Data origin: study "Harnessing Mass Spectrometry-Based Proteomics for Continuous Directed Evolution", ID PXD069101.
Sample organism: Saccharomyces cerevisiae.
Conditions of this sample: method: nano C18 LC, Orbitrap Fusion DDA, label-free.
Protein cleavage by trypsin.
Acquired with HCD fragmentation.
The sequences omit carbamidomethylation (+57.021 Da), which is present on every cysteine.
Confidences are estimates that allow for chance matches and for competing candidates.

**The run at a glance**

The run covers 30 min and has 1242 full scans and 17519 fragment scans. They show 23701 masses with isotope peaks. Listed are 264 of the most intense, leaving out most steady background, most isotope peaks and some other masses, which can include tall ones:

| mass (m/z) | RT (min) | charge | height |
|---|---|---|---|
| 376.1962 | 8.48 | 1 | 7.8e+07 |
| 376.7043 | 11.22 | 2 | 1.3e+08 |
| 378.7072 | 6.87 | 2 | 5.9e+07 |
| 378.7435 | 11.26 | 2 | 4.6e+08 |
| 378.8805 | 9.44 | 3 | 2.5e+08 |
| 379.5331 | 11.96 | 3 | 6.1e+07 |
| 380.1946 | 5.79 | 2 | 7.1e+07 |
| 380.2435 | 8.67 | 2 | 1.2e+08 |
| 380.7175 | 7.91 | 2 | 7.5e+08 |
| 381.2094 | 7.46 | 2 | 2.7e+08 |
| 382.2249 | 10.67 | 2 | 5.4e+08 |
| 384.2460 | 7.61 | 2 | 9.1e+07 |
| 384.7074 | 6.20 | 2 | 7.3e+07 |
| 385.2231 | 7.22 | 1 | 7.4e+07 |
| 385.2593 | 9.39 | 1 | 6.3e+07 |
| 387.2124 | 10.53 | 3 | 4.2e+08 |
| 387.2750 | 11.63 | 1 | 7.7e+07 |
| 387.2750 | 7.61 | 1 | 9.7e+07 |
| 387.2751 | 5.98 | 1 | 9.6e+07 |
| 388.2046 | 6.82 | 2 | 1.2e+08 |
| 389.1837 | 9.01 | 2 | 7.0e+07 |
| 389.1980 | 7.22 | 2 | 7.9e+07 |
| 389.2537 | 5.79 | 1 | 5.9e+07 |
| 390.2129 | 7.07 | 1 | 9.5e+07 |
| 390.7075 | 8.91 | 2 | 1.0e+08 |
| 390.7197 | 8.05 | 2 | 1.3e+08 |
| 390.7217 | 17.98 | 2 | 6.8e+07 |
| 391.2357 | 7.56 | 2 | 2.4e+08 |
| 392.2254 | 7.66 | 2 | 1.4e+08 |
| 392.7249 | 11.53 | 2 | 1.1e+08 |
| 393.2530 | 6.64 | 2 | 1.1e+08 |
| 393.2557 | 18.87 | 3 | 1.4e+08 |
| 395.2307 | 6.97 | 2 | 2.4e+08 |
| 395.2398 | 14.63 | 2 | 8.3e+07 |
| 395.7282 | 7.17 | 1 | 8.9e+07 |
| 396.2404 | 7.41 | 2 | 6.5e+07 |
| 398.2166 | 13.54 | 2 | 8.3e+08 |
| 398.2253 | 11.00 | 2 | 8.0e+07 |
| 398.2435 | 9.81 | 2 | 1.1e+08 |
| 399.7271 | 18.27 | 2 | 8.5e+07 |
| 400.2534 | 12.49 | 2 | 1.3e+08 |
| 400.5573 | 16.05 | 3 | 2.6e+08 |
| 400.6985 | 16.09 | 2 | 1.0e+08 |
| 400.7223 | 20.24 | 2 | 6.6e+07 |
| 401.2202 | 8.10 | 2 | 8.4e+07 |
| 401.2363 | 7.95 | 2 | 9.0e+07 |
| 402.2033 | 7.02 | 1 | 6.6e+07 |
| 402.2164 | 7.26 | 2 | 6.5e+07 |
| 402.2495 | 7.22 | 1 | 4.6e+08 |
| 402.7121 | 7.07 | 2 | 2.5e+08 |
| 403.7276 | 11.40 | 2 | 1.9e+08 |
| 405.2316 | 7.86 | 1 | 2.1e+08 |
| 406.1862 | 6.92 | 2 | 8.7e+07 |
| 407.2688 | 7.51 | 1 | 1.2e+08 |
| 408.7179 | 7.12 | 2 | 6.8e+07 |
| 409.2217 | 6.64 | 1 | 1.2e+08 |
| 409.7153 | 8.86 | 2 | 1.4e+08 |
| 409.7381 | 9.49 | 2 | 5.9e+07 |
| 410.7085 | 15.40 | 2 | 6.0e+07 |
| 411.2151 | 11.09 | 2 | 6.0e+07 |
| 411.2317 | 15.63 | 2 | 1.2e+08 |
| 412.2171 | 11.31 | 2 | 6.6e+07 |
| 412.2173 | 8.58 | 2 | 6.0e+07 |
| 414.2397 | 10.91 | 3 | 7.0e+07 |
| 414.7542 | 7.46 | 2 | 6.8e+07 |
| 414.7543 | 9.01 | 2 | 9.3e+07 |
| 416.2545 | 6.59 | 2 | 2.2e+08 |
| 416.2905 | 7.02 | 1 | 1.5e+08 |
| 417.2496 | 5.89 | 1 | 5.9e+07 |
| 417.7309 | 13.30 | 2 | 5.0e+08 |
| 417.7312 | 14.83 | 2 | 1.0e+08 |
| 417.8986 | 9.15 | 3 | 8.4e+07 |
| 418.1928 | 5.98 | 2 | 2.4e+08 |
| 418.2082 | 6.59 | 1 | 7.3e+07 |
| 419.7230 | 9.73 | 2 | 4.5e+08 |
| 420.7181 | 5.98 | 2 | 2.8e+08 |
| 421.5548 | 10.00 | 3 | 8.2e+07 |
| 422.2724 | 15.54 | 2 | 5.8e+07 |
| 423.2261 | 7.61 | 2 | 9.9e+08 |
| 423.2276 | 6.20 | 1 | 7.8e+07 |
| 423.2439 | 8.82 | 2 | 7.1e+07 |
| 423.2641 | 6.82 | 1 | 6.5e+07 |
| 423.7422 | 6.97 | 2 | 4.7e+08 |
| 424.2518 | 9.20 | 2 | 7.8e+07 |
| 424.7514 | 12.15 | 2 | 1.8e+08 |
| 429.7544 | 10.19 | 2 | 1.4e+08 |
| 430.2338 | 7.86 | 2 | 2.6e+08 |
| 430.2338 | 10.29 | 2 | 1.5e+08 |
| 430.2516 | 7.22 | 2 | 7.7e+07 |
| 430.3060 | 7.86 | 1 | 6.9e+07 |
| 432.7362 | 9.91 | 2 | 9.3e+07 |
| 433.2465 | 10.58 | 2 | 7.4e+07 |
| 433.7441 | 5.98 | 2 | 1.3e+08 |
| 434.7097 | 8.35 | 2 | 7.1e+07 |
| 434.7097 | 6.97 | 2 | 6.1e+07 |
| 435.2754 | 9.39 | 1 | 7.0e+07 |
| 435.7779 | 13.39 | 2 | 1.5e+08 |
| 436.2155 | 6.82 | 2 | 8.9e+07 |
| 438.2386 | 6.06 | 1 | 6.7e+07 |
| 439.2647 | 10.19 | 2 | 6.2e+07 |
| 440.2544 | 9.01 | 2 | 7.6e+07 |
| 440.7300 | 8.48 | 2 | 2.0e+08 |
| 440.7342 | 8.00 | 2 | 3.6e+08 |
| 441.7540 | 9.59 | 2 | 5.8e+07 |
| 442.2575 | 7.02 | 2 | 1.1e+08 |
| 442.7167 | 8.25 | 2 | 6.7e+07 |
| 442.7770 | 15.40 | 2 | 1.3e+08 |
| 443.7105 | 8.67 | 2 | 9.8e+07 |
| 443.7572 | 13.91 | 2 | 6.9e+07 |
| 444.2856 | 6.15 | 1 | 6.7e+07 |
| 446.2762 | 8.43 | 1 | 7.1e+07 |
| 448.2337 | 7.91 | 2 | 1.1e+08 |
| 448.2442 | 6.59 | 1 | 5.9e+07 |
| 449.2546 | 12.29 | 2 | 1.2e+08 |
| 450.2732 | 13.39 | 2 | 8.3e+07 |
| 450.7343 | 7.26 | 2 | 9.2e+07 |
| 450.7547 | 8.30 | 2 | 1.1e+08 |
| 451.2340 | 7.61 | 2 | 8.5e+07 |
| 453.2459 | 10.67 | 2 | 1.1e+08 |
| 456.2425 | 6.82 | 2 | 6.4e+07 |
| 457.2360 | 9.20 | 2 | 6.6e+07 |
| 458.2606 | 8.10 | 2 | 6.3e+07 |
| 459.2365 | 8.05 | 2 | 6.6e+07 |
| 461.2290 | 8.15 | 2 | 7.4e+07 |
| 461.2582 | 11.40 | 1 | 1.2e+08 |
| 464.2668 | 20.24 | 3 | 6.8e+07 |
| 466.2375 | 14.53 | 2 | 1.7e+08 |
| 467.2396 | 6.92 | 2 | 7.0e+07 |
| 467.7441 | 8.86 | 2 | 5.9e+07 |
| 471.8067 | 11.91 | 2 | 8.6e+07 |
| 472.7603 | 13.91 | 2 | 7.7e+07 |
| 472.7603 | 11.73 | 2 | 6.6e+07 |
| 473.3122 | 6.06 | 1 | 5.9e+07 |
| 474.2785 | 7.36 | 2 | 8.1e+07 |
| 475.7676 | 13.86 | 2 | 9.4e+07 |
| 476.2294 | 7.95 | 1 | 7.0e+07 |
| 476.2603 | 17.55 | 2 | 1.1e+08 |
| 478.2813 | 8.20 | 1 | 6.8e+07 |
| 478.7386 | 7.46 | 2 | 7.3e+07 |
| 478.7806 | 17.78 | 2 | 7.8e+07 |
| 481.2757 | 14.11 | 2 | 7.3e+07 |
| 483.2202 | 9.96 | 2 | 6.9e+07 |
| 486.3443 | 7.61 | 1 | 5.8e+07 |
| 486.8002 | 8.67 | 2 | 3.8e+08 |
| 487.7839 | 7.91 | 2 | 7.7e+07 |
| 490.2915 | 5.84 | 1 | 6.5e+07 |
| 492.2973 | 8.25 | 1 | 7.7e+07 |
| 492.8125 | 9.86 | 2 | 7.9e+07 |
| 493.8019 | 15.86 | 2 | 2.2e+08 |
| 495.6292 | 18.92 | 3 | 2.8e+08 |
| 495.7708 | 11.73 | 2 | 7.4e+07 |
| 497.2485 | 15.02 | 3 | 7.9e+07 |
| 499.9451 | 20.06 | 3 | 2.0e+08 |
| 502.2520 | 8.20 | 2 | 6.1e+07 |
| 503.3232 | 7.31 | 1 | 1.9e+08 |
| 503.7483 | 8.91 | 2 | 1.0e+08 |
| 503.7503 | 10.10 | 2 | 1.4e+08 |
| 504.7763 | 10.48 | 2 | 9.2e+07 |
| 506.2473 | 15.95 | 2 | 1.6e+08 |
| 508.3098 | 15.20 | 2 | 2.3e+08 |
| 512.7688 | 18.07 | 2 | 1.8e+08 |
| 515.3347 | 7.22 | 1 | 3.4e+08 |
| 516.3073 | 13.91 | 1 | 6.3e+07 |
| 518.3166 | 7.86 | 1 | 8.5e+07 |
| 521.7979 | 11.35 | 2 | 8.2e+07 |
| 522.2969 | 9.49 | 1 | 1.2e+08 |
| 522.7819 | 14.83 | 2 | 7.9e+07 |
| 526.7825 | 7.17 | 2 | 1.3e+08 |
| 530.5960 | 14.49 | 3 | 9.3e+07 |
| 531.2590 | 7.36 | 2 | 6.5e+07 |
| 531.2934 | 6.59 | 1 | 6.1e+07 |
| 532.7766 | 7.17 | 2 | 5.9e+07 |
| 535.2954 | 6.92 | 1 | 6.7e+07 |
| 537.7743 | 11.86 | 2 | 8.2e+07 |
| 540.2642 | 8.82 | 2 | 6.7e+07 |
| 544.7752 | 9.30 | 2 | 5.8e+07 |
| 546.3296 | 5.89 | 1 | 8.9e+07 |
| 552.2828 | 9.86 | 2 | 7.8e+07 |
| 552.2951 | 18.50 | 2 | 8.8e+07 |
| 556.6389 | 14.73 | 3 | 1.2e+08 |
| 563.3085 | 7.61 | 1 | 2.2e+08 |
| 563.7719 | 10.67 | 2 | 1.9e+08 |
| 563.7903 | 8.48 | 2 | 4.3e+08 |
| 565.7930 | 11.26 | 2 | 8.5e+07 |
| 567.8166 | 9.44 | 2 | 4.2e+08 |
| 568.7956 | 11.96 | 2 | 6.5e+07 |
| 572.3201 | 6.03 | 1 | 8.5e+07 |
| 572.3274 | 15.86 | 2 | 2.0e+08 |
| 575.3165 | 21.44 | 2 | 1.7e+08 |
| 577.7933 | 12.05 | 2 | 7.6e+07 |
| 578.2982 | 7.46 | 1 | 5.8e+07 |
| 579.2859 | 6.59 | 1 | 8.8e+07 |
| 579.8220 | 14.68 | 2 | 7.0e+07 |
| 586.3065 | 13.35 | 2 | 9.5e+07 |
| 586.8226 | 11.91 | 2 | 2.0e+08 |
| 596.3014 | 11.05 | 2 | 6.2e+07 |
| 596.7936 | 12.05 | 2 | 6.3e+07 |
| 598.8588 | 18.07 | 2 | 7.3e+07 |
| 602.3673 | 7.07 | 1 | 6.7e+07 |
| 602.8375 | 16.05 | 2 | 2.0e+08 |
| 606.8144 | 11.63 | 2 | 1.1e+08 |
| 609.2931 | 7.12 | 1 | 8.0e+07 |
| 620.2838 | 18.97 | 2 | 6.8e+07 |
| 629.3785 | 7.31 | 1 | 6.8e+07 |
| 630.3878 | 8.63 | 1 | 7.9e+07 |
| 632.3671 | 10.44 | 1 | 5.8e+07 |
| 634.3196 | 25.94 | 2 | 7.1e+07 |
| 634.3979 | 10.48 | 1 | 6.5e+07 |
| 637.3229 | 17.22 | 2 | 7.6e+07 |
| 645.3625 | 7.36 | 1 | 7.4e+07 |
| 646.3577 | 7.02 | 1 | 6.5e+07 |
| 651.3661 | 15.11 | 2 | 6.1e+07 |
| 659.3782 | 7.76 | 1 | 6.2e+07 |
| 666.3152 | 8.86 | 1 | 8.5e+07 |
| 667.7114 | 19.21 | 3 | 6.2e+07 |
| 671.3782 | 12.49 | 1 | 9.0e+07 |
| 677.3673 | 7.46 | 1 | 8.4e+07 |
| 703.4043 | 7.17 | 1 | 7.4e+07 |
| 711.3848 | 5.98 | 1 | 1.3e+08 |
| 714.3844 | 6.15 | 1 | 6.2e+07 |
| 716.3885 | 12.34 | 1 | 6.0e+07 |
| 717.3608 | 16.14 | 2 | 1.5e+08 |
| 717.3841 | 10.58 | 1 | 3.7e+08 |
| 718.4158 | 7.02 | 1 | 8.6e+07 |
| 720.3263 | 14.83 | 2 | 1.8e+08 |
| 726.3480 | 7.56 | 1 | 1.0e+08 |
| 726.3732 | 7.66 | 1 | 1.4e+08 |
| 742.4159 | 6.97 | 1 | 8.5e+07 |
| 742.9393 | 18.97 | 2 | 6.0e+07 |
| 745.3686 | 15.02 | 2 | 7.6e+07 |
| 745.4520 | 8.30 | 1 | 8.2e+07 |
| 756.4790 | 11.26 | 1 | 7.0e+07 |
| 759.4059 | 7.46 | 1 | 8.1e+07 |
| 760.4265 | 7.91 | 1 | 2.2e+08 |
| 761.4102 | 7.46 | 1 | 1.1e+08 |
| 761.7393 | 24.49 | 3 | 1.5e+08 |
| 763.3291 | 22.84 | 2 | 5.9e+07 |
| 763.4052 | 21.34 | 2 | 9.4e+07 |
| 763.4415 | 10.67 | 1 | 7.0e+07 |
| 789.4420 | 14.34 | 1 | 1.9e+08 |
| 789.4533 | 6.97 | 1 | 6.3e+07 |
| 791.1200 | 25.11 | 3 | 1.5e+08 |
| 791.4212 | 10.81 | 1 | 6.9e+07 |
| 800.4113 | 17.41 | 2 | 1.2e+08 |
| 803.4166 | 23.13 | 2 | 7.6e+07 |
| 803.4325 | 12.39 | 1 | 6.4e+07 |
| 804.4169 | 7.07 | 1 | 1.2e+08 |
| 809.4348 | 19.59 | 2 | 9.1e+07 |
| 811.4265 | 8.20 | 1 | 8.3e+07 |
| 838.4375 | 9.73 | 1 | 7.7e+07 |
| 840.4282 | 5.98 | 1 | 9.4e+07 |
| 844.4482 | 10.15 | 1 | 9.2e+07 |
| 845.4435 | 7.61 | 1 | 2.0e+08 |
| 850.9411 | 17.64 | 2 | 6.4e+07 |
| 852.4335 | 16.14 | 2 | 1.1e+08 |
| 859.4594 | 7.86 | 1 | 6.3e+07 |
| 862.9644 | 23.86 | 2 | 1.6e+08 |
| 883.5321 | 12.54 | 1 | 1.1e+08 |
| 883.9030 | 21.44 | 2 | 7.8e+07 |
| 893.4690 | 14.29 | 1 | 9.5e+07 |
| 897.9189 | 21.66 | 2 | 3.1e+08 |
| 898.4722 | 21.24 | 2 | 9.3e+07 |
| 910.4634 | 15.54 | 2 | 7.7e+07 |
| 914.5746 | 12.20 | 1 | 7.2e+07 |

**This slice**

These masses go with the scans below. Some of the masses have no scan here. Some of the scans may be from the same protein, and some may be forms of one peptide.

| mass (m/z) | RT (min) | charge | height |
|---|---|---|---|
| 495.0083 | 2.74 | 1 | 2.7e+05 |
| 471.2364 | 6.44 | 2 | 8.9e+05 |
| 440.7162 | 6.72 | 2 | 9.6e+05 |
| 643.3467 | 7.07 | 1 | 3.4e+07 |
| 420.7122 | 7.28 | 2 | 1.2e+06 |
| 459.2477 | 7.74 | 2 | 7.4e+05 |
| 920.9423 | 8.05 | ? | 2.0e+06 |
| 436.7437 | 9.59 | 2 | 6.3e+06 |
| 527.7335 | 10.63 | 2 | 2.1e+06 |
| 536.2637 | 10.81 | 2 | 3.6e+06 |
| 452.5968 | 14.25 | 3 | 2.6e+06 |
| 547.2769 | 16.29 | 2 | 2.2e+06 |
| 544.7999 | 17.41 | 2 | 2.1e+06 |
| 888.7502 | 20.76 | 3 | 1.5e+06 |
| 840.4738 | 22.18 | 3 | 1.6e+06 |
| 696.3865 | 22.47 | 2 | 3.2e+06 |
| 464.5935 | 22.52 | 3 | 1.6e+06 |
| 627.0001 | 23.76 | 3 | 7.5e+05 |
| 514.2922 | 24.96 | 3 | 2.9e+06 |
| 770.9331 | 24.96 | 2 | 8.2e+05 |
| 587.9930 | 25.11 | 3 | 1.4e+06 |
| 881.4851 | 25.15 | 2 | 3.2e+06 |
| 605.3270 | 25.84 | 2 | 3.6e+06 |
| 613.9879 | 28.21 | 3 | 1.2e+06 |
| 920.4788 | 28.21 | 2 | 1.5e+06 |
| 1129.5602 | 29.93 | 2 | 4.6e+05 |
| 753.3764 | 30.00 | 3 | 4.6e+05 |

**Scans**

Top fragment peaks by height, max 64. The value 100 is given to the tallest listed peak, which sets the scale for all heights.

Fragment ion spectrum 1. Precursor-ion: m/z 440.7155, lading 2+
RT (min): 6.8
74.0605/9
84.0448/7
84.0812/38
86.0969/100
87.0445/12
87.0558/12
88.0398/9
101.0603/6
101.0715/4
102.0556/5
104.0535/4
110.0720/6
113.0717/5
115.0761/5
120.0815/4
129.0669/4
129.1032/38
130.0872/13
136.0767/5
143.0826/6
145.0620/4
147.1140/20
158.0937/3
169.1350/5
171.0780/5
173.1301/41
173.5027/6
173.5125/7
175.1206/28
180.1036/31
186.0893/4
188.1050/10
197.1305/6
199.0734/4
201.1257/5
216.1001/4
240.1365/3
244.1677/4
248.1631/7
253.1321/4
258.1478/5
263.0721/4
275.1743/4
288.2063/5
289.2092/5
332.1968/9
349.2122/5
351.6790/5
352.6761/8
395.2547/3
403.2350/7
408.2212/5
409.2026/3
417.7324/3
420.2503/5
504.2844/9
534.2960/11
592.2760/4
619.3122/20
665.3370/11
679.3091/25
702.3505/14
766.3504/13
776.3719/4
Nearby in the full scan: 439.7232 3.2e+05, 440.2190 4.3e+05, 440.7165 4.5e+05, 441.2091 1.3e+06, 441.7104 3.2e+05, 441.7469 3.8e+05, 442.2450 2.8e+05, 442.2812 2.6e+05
Peptide call: NTMNATTK
Reliability: near certain
Alternative assignments: none found
Identified fragments: 74.0605 = T immonium | 84.0812 = K-NH3 immonium | 87.0558 = a1 | 104.0535 = M immonium | 129.1032 = y1-H2O | 130.0872 = y1-NH3 | 147.1140 = y1 | 188.1050 = a2 | 199.0734 = b2-NH3 | 216.1001 = b2 | 248.1631 = y2 | 349.2122 = y3 | 420.2503 = y4 | 534.2960 = y5 | 665.3370 = y6

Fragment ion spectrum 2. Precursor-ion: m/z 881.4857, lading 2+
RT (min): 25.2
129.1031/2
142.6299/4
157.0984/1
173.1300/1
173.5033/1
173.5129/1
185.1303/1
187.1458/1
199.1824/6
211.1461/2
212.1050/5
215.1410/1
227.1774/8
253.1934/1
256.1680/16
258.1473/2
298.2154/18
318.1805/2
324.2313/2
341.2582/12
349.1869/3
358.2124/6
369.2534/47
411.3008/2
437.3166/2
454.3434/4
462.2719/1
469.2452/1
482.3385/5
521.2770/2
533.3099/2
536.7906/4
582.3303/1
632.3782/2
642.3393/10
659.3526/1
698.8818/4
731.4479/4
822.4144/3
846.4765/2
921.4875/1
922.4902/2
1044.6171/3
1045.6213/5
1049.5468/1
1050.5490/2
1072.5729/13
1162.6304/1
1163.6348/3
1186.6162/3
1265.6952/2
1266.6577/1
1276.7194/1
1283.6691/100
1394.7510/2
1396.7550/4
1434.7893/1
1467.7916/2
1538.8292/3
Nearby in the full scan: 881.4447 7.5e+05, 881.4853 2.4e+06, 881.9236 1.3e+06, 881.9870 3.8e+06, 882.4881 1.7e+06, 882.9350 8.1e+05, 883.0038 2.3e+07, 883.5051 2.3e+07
Peptide call: SLGASALLQVYNQVGNK
Reliability: very likely
Alternative assignments: none found
Identified fragments: 129.1031 = y1-H2O | 173.1300 = a2 | 258.1473 = b3 | 318.1805 = y3 | 469.2452 = b6-H2O | 582.3303 = b7-H2O | 659.3526 = y6 | 822.4144 = y7 | 921.4875 = y8 | 1049.5468 = y9 | 1162.6304 = y10

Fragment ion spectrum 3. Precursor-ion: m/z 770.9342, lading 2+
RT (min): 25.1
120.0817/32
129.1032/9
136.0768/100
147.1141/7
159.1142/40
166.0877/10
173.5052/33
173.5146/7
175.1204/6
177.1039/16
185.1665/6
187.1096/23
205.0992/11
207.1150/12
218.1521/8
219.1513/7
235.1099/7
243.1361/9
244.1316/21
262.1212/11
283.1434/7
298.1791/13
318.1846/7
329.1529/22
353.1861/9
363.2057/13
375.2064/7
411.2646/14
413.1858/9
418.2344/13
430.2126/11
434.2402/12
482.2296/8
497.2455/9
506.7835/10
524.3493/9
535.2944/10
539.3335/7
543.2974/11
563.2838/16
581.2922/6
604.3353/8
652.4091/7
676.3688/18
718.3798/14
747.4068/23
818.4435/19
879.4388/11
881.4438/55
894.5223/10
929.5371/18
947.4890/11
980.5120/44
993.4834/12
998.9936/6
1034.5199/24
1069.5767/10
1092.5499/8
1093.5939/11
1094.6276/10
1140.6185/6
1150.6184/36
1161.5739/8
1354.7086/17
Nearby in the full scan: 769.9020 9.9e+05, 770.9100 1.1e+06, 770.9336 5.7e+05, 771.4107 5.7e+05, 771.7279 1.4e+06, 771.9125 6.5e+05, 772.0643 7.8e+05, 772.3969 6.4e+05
Peptide call: GFLESLIQLHQQK
Reliability: very likely
Alternative assignments: none found
Identified fragments: 120.0817 = F immonium | 129.1032 = y1-H2O | 147.1141 = y1 | 177.1039 = a2 | 205.0992 = b2 | 318.1846 = b3 | 894.5223 = y7

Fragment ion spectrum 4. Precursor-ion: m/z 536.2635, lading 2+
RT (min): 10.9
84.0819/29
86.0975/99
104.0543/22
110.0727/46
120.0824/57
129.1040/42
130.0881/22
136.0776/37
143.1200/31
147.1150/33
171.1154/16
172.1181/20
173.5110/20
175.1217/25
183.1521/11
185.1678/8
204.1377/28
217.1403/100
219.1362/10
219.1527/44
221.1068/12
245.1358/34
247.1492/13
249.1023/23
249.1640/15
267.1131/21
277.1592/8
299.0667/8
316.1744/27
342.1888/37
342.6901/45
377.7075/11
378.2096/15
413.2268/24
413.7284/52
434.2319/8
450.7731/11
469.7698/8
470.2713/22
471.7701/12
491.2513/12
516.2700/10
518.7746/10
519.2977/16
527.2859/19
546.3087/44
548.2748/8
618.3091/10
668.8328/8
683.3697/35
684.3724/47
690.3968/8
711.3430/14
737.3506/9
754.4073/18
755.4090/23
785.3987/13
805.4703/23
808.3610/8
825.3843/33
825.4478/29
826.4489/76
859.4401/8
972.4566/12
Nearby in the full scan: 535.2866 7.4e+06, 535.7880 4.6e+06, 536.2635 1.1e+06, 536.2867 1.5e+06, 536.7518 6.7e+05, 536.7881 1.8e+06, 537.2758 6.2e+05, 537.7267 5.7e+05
Peptide call: VFNYNTGEK
Reliability: near certain
Alternative assignments: none found
Identified fragments: 84.0819 = K-NH3 immonium | 120.0824 = F immonium | 129.1040 = y1-H2O | 130.0881 = y1-NH3 | 136.0776 = Y immonium | 147.1150 = y1 | 219.1527 = a2 | 247.1492 = b2 | 434.2319 = y4 | 548.2748 = y5 | 711.3430 = y6 | 808.3610 = y7-NH3 | 825.3843 = y7 | 972.4566 = y8

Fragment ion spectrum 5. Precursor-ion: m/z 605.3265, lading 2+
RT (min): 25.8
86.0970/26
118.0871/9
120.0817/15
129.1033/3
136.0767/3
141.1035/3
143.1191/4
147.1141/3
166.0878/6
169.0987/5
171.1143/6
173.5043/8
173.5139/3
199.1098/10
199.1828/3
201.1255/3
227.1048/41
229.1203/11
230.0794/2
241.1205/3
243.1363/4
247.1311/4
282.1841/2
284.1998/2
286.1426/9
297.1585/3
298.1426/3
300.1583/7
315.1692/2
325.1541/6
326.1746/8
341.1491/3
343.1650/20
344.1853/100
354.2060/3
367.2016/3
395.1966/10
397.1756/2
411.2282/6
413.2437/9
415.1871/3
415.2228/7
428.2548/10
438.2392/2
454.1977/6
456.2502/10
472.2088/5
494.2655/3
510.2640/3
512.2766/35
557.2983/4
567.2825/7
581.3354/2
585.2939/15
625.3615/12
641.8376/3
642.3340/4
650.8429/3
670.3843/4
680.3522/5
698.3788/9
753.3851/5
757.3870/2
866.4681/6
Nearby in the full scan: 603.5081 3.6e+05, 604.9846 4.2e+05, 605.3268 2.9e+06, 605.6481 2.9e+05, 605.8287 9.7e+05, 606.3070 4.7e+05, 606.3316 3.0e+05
Peptide call: GDLGIEIPAPEV
Reliability: near certain
Alternative assignments: none found
Identified fragments: 86.0970 = L/I immonium | 118.0871 = y1 | 141.1035 = int PA-CO | 143.1191 = int LG-CO | 169.0987 = int PA | 171.1143 = int LG | 199.1098 = int PE-CO | 227.1048 = int PE | 229.1203 = y2-H2O | 243.1363 = int IE | 247.1311 = y2 | 282.1841 = int IPA | 284.1998 = int LGI | 286.1426 = b3 | 298.1426 = int APE | 300.1583 = int GIE | 315.1692 = a4 | 325.1541 = b4-H2O | 326.1746 = y3-H2O | 343.1650 = b4 | 344.1853 = y3 | 395.1966 = int PAPE | 411.2282 = int EIPA | 413.2437 = int LGIE | 415.2228 = y4 | 428.2548 = a5 | 438.2392 = b5-H2O | 456.2502 = b5 | 494.2655 = y5-H2O | 512.2766 = y5 | 557.2983 = a6 | 567.2825 = b6-H2O | 585.2939 = b6 | 625.3615 = y6 | 670.3843 = a7 | 698.3788 = b7 | 866.4681 = b9

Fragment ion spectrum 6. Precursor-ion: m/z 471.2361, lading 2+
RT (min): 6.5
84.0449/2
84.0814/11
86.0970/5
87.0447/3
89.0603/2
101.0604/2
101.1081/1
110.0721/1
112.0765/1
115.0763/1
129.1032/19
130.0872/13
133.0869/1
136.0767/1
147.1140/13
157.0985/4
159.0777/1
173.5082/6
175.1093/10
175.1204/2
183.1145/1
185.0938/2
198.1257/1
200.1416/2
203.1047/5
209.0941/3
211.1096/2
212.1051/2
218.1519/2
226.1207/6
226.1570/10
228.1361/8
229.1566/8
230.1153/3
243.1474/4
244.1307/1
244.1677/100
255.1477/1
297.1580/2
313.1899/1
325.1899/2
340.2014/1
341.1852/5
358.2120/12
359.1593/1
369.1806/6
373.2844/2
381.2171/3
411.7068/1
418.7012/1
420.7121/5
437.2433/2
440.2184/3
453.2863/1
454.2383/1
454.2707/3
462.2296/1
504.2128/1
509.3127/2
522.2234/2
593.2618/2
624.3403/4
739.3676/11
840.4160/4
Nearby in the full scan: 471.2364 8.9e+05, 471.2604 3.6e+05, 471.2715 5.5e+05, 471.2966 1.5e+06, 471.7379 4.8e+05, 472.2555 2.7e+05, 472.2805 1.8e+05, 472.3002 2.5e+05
Peptide call: TTDDKYAK
Reliability: near certain
Alternative assignments: none found
Identified fragments: 84.0814 = K-NH3 immonium | 101.1081 = K immonium | 129.1032 = y1-H2O | 130.0872 = y1-NH3 | 136.0767 = Y immonium | 147.1140 = y1 | 175.1093 = a2 | 185.0938 = b2-H2O | 200.1416 = y2-H2O | 203.1047 = b2 | 218.1519 = y2 | 359.1593 = int DDK | 381.2171 = y3 | 411.7068 = y7-H2O++ | 420.7121 = y7++ | 462.2296 = precursor-H2O++ | 509.3127 = y4 | 522.2234 = int DDKY | 624.3403 = y5 | 739.3676 = y6 | 840.4160 = y7

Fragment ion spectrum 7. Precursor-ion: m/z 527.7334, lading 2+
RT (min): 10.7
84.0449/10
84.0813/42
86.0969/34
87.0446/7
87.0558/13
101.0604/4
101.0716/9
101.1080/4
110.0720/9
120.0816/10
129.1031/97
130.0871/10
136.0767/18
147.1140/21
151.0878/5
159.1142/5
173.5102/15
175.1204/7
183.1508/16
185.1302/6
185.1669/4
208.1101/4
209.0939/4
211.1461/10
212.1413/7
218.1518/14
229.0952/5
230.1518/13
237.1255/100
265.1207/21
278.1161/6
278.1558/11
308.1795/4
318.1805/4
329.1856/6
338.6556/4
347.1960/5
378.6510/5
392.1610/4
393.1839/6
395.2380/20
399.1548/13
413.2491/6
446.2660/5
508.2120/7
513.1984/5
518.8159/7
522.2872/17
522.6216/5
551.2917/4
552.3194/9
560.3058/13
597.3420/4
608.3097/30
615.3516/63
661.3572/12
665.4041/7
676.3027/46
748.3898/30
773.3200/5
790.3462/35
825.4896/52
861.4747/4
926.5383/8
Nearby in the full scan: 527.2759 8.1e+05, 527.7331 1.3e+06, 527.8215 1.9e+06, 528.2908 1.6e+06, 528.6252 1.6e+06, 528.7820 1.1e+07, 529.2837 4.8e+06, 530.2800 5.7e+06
Peptide call: TYNPADDMK
Reliability: near certain
Alternative assignments: none found
Identified fragments: 84.0813 = K-NH3 immonium | 87.0558 = N immonium | 101.1080 = K immonium | 129.1031 = y1-H2O | 130.0871 = y1-NH3 | 136.0767 = Y immonium | 147.1140 = y1 | 237.1255 = a2 | 265.1207 = b2 | 278.1558 = y2 | 338.6556 = y6++ | 393.1839 = y3 | 399.1548 = int PADD | 508.2120 = y4 | 676.3027 = y6 | 773.3200 = y7-NH3 | 790.3462 = y7

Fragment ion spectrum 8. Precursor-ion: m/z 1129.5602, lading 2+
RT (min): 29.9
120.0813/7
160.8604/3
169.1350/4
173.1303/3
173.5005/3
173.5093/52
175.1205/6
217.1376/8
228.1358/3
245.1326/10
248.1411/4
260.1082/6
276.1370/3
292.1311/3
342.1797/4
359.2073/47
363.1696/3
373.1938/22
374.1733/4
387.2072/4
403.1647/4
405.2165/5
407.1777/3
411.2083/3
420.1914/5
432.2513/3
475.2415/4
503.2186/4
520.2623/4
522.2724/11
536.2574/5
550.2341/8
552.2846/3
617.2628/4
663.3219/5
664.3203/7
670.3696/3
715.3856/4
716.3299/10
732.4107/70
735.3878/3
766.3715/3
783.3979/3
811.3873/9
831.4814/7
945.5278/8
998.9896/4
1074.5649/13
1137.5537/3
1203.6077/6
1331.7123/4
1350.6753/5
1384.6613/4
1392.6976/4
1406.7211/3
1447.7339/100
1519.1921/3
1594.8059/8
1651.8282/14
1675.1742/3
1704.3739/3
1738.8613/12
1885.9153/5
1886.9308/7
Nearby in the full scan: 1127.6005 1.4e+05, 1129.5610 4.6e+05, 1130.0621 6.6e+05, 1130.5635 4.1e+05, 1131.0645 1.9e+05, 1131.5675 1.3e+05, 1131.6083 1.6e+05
Peptide call: LMQFSGFPFEENVPLYPSR
Reliability: near certain
Alternative assignments: none found
Identified fragments: 120.0813 = F immonium | 175.1205 = y1 | 217.1376 = a2 | 245.1326 = b2 | 248.1411 = int QF-CO | 260.1082 = int MQ | 276.1370 = int QF | 292.1311 = int FSG | 342.1797 = y3-NH3 | 359.2073 = y3 | 363.1696 = int QFS | 373.1938 = b3 | 374.1733 = int PFE | 407.1777 = int MQF | 420.1914 = int QFSG | 503.2186 = int PFEE | 520.2623 = b4 | 522.2724 = y4 | 617.2628 = int PFEEN | 664.3203 = b6 | 715.3856 = y6-NH3 | 716.3299 = int PFEENV | 732.4107 = y6 | 783.3979 = a7 | 811.3873 = b7 | 831.4814 = y7 | 945.5278 = y8 | 998.9896 = y17-NH3++ | 1074.5649 = y9 | 1203.6077 = y10 | 1350.6753 = y11 | 1447.7339 = y12 | 1594.8059 = y13 | 1651.8282 = y14 | 1738.8613 = y15 | 1885.9153 = y16 | 1886.9308 = y16 isotope

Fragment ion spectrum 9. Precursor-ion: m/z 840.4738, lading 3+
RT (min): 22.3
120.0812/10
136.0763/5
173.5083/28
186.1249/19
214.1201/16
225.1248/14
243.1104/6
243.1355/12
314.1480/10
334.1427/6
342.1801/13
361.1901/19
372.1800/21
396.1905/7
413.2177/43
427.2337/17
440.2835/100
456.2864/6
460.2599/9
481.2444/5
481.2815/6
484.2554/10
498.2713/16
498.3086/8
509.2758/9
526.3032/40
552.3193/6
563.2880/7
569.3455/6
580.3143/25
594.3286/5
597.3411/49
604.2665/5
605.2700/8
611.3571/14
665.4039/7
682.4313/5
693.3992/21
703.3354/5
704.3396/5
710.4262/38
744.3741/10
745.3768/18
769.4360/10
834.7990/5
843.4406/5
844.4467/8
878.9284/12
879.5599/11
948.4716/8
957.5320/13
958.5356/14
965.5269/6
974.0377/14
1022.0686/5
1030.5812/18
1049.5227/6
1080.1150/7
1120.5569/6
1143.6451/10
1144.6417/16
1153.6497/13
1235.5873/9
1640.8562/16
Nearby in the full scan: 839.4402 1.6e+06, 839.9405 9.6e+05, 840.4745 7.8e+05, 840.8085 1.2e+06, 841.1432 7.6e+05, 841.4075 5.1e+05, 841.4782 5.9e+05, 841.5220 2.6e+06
Peptide call: NVFVIGATNRPDQIDPAILRPGR
Reliability: very likely
Alternative assignments: none found
Identified fragments: 120.0812 = F immonium | 186.1249 = a2 | 214.1201 = b2 | 361.1901 = b3 | 440.2835 = y8++ | 460.2599 = b4 | 769.4360 = y21+++ | 834.7990 = precursor-NH3+++ | 879.5599 = y8 | 965.5269 = y18-NH3++ | 974.0377 = y18++ | 1022.0686 = y19-NH3++ | 1030.5812 = y19++ | 1080.1150 = y20++ | 1144.6417 = b21++ | 1153.6497 = y21++ | 1640.8562 = b15

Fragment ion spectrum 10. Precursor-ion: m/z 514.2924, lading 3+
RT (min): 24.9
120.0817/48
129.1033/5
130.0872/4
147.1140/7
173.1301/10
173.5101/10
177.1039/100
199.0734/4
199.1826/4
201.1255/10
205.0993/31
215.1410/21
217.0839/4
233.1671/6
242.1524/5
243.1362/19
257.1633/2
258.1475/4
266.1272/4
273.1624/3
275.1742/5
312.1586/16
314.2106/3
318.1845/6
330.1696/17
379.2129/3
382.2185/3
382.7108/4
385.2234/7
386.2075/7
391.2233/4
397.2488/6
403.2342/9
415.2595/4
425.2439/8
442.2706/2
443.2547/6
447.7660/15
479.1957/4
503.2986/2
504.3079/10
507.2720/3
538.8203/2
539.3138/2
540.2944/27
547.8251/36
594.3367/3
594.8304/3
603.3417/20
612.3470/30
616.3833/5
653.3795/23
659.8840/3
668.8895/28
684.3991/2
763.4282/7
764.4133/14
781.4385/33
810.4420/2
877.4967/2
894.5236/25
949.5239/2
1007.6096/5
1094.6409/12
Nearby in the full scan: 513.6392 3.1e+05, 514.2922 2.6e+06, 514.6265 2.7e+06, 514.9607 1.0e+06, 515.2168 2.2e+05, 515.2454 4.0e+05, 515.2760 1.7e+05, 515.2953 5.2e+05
Same neutral mass as scan 3, at another charge and at about the same time. Recurring here: scan 3's b2, b3, y1 and y7.
Peptide call: GFLESLIQLHQQK
Reliability: near certain
Alternative assignments: none found
Identified fragments: 120.0817 = F immonium | 129.1033 = y1-H2O | 130.0872 = y1-NH3 | 147.1140 = y1 | 173.1301 = int SL-CO | 177.1039 = a2 | 199.0734 = int ES-H2O | 201.1255 = int SL | 205.0993 = b2 | 215.1410 = int LE-CO | 217.0839 = int ES | 242.1524 = int IQ | 243.1362 = int LE | 257.1633 = y2-H2O | 258.1475 = y2-NH3 | 266.1272 = int HQ | 275.1742 = y2 | 312.1586 = int LES-H2O | 314.2106 = int SLI | 318.1845 = b3 | 330.1696 = int LES | 379.2129 = int QLH | 382.7108 = y6-NH3++ | 385.2234 = y3-H2O | 386.2075 = y3-NH3 | 391.2233 = y6++ | 403.2342 = y3 | 442.2706 = int SLIQ | 443.2547 = int LESL | 447.7660 = y7++ | 504.3079 = y8++ | 507.2720 = int QLHQ | 538.8203 = y9-H2O++ | 539.3138 = y9-NH3++ | 540.2944 = y4 | 547.8251 = y9++ | 603.3417 = y10-H2O++ | 612.3470 = y10++ | 653.3795 = y5 | 659.8840 = y11-H2O++ | 668.8895 = y11++ | 764.4133 = y6-NH3 | 781.4385 = y6 | 877.4967 = y7-NH3 | 894.5236 = y7 | 1007.6096 = y8 | 1094.6409 = y9

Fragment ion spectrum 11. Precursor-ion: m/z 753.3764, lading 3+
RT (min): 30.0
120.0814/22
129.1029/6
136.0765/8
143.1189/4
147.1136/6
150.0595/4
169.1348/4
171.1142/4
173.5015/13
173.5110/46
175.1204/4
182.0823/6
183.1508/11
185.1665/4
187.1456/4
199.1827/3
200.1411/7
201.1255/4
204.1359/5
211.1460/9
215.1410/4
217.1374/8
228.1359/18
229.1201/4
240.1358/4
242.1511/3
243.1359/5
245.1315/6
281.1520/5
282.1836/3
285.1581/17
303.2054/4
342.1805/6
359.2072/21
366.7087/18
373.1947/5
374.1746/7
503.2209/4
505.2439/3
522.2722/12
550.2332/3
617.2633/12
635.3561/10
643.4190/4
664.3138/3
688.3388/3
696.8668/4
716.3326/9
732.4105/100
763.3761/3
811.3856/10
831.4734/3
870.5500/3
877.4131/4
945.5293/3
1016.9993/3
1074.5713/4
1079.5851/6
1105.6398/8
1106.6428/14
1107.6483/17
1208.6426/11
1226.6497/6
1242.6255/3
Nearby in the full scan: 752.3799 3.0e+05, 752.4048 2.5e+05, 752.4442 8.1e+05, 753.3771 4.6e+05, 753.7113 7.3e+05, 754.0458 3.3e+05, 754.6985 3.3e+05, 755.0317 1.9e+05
The same neutral mass as scan 8, at another charge and at about the same time. The peaks in common include that scan's b7, y1, y3, y4, y6, y7, y8 and y9.
Peptide call: LMQFSGFPFEENVPLYPSR
Reliability: near certain
Alternative assignments: none found
Identified fragments: 120.0814 = F immonium | 136.0765 = Y immonium | 175.1204 = y1 | 183.1508 = int PL-CO | 211.1460 = int PL | 217.1374 = a2 | 245.1315 = b2 | 342.1805 = y3-NH3 | 359.2072 = y3 | 366.7087 = y6++ | 373.1947 = b3 | 374.1746 = int PFE | 503.2209 = int PFEE | 505.2439 = y4-NH3 | 522.2722 = y4 | 617.2633 = int PFEEN | 635.3561 = y5 | 664.3138 = b6 | 716.3326 = int PFEENV | 732.4105 = y6 | 811.3856 = b7 | 831.4734 = y7 | 945.5293 = y8 | 1074.5713 = y9

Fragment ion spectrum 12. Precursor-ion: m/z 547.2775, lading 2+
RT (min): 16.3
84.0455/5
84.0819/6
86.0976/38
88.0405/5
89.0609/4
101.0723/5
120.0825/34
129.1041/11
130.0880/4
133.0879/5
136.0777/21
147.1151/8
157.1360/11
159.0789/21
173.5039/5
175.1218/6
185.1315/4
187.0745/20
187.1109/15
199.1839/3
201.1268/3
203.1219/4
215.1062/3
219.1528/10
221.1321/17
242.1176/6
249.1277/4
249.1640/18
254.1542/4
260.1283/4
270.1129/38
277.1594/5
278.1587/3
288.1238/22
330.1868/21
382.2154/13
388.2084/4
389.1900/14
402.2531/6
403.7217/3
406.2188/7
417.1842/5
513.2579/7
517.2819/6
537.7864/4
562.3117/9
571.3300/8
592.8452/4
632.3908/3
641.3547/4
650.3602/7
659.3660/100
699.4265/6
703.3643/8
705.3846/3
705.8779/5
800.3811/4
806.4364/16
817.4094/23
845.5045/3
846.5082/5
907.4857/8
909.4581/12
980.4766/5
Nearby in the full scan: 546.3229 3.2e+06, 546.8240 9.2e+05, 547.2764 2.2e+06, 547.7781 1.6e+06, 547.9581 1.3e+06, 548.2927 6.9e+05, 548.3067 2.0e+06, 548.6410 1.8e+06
Peptide call: LYNWDVQR
Reliability: near certain
Alternative assignments: none found
Identified fragments: 84.0455 = Q-NH3 immonium | 86.0976 = L/I immonium | 88.0405 = D immonium | 101.0723 = Q immonium | 136.0777 = Y immonium | 175.1218 = y1 | 249.1640 = a2 | 277.1594 = b2 | 402.2531 = y3 | 517.2819 = y4 | 703.3643 = y5 | 800.3811 = y6-NH3 | 817.4094 = y6 | 980.4766 = y7

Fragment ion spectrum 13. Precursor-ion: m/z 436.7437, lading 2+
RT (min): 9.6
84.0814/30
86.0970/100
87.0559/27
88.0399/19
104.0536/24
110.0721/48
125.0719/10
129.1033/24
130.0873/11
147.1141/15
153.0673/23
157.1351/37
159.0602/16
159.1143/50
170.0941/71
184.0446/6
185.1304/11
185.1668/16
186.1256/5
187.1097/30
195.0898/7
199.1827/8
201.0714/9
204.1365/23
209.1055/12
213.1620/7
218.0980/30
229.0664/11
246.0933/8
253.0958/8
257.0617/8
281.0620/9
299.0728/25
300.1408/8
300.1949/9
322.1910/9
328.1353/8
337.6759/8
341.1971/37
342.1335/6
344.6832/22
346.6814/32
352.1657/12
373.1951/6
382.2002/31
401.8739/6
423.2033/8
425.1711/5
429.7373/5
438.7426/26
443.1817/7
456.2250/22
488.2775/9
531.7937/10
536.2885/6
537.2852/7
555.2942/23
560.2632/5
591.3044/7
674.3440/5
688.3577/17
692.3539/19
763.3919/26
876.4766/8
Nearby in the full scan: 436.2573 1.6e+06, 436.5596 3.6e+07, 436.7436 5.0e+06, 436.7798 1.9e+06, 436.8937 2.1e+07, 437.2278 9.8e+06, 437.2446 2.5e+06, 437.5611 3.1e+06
Peptide call: ALPDETVK
Reliability: very likely
Alternative assignments: none found
Identified fragments: 84.0814 = K-NH3 immonium | 86.0970 = L/I immonium | 88.0399 = D immonium | 129.1033 = y1-H2O | 130.0873 = y1-NH3 | 147.1141 = y1 | 157.1351 = a2 | 185.1304 = b2 | 344.6832 = y6++ | 591.3044 = y5 | 688.3577 = y6

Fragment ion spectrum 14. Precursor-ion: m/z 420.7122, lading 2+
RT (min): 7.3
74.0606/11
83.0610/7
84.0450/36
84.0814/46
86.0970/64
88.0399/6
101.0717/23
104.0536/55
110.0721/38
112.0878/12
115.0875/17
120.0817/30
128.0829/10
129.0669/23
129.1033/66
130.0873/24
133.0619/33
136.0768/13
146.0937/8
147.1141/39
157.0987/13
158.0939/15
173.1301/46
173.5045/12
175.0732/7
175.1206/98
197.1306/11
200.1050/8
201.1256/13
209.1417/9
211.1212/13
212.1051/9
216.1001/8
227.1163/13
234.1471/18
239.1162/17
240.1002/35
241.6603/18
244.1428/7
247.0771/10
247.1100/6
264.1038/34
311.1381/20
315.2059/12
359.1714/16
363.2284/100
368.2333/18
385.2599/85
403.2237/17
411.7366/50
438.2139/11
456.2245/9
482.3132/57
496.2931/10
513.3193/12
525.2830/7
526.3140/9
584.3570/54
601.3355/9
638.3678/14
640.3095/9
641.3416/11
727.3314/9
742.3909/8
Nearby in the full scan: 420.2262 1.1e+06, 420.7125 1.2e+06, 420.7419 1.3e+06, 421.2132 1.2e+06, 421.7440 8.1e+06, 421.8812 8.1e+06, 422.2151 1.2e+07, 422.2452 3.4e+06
Peptide call: ISQYDSK
Reliability: very likely
Alternative assignments: none found
Identified fragments: 84.0450 = Q-NH3 immonium | 84.0814 = K-NH3 immonium | 86.0970 = L/I immonium | 88.0399 = D immonium | 101.0717 = Q immonium | 129.1033 = y1-H2O | 130.0873 = y1-NH3 | 136.0768 = Y immonium | 147.1141 = y1 | 173.1301 = a2 | 201.1256 = b2 | 234.1471 = y2 | 727.3314 = y6

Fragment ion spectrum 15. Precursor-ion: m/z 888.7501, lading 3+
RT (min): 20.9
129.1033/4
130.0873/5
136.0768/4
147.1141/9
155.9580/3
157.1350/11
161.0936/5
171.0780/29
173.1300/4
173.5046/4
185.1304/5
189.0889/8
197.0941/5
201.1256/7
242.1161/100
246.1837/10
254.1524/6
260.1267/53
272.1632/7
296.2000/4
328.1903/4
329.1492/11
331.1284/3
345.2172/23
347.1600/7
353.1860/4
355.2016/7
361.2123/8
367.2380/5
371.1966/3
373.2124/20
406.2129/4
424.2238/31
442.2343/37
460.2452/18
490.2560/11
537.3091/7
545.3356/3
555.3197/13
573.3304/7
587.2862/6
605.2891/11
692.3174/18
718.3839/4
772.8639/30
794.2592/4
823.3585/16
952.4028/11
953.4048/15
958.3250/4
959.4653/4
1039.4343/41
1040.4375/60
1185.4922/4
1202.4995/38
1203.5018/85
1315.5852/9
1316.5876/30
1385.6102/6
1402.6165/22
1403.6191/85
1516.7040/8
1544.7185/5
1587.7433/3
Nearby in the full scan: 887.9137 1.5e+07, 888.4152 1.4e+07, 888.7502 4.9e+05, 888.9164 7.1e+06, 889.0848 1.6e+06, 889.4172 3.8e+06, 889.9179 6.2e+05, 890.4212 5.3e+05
Peptide call: unknown

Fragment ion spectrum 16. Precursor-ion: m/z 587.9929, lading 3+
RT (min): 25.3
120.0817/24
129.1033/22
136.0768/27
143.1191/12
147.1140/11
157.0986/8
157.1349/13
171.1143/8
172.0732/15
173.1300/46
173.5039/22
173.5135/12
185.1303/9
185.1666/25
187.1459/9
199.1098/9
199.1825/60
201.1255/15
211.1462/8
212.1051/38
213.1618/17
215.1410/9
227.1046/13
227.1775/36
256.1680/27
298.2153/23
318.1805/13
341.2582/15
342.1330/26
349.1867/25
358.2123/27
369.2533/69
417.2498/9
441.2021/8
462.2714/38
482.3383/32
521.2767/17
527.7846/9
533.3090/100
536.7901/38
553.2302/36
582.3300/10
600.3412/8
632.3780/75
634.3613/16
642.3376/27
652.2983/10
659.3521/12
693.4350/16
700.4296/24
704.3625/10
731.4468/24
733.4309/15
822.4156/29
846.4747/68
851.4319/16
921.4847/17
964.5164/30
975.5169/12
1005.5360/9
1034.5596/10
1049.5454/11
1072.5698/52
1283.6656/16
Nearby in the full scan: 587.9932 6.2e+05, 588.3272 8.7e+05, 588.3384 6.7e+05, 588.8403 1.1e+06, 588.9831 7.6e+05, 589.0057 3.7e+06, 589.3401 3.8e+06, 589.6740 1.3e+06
Same neutral mass as scan 2, at another charge and at about the same time. Recurring here: scan 2's y3, y6, y7, y8 and y9.
Peptide call: SLGASALLQVYNQVGNK
Reliability: very likely
Alternative assignments: none found
Identified fragments: 129.1033 = y1-H2O | 136.0768 = Y immonium | 147.1140 = y1 | 173.1300 = a2 | 201.1255 = b2 | 318.1805 = y3 | 417.2498 = y4 | 582.3300 = b7-H2O | 600.3412 = b7 | 659.3521 = y6 | 822.4156 = y7 | 921.4847 = y8 | 1049.5454 = y9

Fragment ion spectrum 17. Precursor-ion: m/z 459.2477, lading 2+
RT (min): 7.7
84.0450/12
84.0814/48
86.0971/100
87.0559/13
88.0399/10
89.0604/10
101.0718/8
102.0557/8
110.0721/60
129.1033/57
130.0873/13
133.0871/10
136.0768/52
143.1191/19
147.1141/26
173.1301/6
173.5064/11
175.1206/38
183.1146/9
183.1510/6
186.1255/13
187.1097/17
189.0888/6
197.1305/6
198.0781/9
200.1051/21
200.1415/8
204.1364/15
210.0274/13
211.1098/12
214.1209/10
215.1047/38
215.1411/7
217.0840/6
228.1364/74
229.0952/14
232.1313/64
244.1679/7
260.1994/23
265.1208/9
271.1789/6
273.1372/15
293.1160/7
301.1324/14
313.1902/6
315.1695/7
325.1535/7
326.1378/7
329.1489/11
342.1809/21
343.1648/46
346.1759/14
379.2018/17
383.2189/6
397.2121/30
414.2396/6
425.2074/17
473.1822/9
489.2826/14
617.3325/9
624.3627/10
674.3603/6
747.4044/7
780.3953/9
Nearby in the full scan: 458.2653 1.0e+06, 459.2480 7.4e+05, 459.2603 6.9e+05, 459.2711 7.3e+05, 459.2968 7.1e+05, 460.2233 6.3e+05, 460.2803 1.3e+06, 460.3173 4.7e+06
Peptide call: KDPMLEGK
Reliability: long shot
Alternative assignments: none found
Identified fragments: 84.0450 = E-H2O immonium | 84.0814 = K-NH3 immonium | 86.0971 = L/I immonium | 88.0399 = D immonium | 102.0557 = E immonium | 129.1033 = y1-H2O | 130.0873 = y1-NH3 | 147.1141 = y1 | 186.1255 = y2-H2O | 187.1097 = y2-NH3 | 204.1364 = y2 | 313.1902 = a3 | 315.1695 = y3-H2O | 674.3603 = y6

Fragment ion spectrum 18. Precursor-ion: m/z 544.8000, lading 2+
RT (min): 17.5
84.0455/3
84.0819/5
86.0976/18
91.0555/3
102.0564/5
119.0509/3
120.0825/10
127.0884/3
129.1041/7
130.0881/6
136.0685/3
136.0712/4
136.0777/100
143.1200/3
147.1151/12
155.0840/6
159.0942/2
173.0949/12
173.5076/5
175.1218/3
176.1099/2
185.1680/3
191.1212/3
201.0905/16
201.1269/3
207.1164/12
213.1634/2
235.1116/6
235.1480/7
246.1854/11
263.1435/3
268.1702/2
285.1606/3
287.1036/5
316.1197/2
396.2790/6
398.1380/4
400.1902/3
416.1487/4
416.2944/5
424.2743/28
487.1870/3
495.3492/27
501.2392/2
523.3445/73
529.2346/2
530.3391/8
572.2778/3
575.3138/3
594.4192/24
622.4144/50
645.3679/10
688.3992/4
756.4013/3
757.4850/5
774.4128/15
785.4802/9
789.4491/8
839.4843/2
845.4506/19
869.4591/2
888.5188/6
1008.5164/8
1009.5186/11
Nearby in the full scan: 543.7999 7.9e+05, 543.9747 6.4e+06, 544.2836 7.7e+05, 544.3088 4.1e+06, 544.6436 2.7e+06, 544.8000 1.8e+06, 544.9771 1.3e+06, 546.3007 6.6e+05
Peptide call: AEVTIEDALK
Reliability: very likely
Alternative assignments: none found
Identified fragments: 84.0455 = E-H2O immonium | 84.0819 = K-NH3 immonium | 86.0976 = L/I immonium | 102.0564 = E immonium | 129.1041 = y1-H2O | 130.0881 = y1-NH3 | 147.1151 = y1 | 173.0949 = a2 | 201.0905 = b2 | 575.3138 = y5 | 688.3992 = y6 | 789.4491 = y7 | 888.5188 = y8

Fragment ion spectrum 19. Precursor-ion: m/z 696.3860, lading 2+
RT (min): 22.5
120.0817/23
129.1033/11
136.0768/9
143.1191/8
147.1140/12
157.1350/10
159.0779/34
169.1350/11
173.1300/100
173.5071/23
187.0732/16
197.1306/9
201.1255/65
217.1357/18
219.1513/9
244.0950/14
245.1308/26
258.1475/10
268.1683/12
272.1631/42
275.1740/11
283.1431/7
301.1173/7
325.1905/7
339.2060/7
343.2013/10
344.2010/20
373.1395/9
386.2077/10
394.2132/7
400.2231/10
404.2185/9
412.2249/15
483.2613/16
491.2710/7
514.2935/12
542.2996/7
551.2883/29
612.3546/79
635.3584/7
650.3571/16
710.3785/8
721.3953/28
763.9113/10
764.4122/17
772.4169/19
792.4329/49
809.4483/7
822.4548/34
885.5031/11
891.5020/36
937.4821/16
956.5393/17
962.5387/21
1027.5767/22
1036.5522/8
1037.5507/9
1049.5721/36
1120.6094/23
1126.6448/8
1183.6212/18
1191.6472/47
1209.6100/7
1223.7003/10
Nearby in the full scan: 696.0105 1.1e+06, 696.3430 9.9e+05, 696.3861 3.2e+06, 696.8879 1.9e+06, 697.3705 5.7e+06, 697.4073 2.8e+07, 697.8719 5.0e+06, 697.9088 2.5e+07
Peptide call: TVAASAVAAVFEQK
Reliability: near certain
Alternative assignments: none found
Identified fragments: 120.0817 = F immonium | 129.1033 = y1-H2O | 147.1140 = y1 | 159.0779 = int AS | 173.1300 = a2 | 201.1255 = b2 | 258.1475 = y2-NH3 | 272.1631 = b3 | 275.1740 = y2 | 325.1905 = b4-H2O | 343.2013 = b4 | 386.2077 = y3-H2O | 404.2185 = y3 | 412.2249 = b5-H2O | 483.2613 = b6-H2O | 551.2883 = y4 | 650.3571 = y5 | 721.3953 = y6 | 792.4329 = y7 | 891.5020 = y8 | 962.5387 = y9 | 1049.5721 = y10 | 1120.6094 = y11 | 1191.6472 = y12

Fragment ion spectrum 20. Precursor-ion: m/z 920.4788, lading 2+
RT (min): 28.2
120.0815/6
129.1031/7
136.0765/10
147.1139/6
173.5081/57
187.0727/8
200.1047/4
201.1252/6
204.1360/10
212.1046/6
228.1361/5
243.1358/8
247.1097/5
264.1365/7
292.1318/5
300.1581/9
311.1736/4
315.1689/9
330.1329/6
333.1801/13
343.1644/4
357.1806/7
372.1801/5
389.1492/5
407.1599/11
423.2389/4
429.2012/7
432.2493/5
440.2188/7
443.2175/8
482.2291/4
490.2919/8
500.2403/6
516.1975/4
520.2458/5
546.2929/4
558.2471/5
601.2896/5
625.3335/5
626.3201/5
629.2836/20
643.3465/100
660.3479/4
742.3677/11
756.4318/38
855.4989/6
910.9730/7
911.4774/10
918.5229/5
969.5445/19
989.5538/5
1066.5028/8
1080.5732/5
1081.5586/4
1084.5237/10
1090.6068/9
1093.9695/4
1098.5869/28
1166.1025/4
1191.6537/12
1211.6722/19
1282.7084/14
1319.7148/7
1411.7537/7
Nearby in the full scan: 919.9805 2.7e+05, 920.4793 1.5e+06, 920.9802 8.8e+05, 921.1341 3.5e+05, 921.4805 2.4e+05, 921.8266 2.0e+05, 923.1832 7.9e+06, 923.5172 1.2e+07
Peptide call: GEIEEAIENVLPNVEGK
Reliability: near certain
Alternative assignments: none found
Identified fragments: 129.1031 = y1-H2O | 147.1139 = y1 | 187.0727 = b2 | 204.1360 = y2 | 212.1046 = int PN | 243.1358 = int EI | 300.1581 = b3 | 311.1736 = int PNV | 315.1689 = y3-H2O | 330.1329 = int EEA | 333.1801 = y3 | 343.1644 = int ENV | 357.1806 = int IEN | 372.1801 = int EIE | 429.2012 = b4 | 432.2493 = y4 | 440.2188 = int PNVE | 443.2175 = int IEEA | 546.2929 = y5 | 558.2471 = b5 | 601.2896 = a6 | 625.3335 = y6-H2O | 626.3201 = y6-NH3 | 629.2836 = b6 | 643.3465 = y6 | 742.3677 = b7 | 756.4318 = y7 | 855.4989 = y8 | 911.4774 = precursor-H2O++ | 969.5445 = y9 | 1080.5732 = y10-H2O | 1081.5586 = y10-NH3 | 1084.5237 = b10 | 1098.5869 = y10 | 1211.6722 = y11 | 1282.7084 = y12 | 1411.7537 = y13

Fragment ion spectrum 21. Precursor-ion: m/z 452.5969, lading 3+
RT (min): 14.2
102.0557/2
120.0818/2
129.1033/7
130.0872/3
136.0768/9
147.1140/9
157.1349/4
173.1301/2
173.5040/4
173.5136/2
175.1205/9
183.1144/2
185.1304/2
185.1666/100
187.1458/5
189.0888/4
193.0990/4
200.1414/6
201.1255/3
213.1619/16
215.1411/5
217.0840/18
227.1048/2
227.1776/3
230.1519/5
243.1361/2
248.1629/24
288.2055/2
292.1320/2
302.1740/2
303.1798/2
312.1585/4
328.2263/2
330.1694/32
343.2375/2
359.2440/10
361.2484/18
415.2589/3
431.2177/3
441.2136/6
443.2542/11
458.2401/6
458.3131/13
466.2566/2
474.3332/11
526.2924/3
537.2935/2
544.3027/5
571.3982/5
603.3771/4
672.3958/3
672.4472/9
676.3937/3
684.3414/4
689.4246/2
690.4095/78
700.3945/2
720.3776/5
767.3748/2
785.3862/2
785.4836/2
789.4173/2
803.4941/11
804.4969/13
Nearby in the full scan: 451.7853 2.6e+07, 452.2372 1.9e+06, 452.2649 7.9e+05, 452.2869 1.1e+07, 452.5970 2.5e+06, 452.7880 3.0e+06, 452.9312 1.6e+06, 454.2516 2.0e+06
Peptide call: KTNNPETLVALR
Reliability: very likely
Alternative assignments: none found
Identified fragments: 102.0557 = E immonium | 175.1205 = y1 | 230.1519 = b2 | 288.2055 = y2 | 359.2440 = y3 | 441.2136 = b4-NH3 | 458.2401 = b4 | 458.3131 = y4 | 571.3982 = y5 | 672.4472 = y6 | 684.3414 = b6 | 767.3748 = b7-H2O | 785.3862 = b7

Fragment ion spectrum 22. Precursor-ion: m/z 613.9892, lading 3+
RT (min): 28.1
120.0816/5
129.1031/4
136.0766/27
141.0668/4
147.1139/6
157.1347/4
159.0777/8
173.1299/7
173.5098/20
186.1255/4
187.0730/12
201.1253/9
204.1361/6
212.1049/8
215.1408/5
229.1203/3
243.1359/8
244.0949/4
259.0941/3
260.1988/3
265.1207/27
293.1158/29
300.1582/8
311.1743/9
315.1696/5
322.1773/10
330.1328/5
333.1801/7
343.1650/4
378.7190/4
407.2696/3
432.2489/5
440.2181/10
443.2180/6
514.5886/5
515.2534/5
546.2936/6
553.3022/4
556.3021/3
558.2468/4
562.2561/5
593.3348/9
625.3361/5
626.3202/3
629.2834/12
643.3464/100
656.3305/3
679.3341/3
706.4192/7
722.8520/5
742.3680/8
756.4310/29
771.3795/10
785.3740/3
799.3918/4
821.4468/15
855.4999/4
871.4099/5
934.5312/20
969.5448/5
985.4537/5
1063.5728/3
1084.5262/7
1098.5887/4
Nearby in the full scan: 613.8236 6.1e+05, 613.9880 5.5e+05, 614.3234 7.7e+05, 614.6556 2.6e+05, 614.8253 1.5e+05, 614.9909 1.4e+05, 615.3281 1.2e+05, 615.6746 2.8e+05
Same neutral mass as scan 20, at another charge and at about the same time. Shared peaks include that scan's y3, y4, y5, y6, y7, y8, y9 and y10.
Peptide call: GEIEEAIENVLPNVEGK
Reliability: near certain
Alternative assignments: none found
Identified fragments: 129.1031 = y1-H2O | 147.1139 = y1 | 159.0777 = a2 | 186.1255 = y2-H2O | 187.0730 = b2 | 201.1253 = int VE-CO | 204.1361 = y2 | 212.1049 = int PN | 215.1408 = int EI-CO | 229.1203 = int VE | 243.1359 = int EI | 244.0949 = int EN | 259.0941 = int EE | 300.1582 = b3 | 311.1743 = int PNV | 315.1696 = y3-H2O | 322.1773 = y6++ | 330.1328 = int EEA | 333.1801 = y3 | 343.1650 = int ENV | 378.7190 = y7++ | 432.2489 = y4 | 440.2181 = int PNVE | 443.2180 = int IEEA | 546.2936 = y5 | 558.2468 = b5 | 625.3361 = y6-H2O | 626.3202 = y6-NH3 | 629.2834 = b6 | 643.3464 = y6 | 742.3680 = b7 | 756.4310 = y7 | 855.4999 = y8 | 871.4099 = b8 | 969.5448 = y9 | 985.4537 = b9 | 1084.5262 = b10 | 1098.5887 = y10

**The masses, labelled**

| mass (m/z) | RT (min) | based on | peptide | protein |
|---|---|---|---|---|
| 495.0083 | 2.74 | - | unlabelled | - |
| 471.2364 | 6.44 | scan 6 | TTDDKYAK | CDC19 |
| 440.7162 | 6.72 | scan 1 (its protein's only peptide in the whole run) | NTMNATTK | NOC2 (rests on one peptide) |
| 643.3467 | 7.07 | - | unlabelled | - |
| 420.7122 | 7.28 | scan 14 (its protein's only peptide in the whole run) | ISQYDSK | COQ6 (rests on one peptide) |
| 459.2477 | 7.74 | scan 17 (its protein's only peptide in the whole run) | KDPMLEGK (only a guess) | COQ3, if the peptide is right (rests on one peptide) |
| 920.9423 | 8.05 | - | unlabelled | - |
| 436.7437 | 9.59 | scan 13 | ALPDETVK | LYS12 |
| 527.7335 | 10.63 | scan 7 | TYNPADDMK | ADE6 |
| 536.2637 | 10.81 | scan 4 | VFNYNTGEK | SEC27 |
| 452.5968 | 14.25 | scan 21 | KTNNPETLVALR | CDC19 |
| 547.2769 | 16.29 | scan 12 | LYNWDVQR | PAC10 |
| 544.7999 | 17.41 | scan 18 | AEVTIEDALK | RPS12 |
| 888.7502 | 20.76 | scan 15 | unlabelled | - |
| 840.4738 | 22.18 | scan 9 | NVFVIGATNRPDQIDPAILRPGR | CDC48 |
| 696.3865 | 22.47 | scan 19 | TVAASAVAAVFEQK | CDC19 |
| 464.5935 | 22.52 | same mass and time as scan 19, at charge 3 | TVAASAVAAVFEQK | CDC19 |
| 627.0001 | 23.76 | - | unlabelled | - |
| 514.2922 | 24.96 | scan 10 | GFLESLIQLHQQK | ADE6 |
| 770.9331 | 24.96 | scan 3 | GFLESLIQLHQQK | ADE6 |
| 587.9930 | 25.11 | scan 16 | SLGASALLQVYNQVGNK | ADE6 |
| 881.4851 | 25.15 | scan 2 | SLGASALLQVYNQVGNK | ADE6 |
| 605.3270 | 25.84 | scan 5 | GDLGIEIPAPEV | CDC19 |
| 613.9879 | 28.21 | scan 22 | GEIEEAIENVLPNVEGK | SEC27 |
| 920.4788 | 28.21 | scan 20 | GEIEEAIENVLPNVEGK | SEC27 |
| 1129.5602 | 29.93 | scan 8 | LMQFSGFPFEENVPLYPSR | FMO1 |
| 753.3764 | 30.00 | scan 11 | LMQFSGFPFEENVPLYPSR | FMO1 |

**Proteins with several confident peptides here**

- Scans 2, 3, 7, 10 and 16: 3 peptides of Phosphoribosylformylglycinamidine synthase (ADE6, P38972). These scans cover residues 881-897, 909-921 and 1073-1081 of its 1358 residues.
- Scans 4, 20 and 22: 2 peptides of Coatomer subunit beta' (SEC27, P41811). These scans cover residues 81-89 and 613-629 of its 889 residues.
- Scans 5, 6, 19 and 21: 4 peptides of Pyruvate kinase 1 (CDC19, P00549). These scans cover residues 30-41, 112-119, 265-276 and 381-394 of its 500 residues.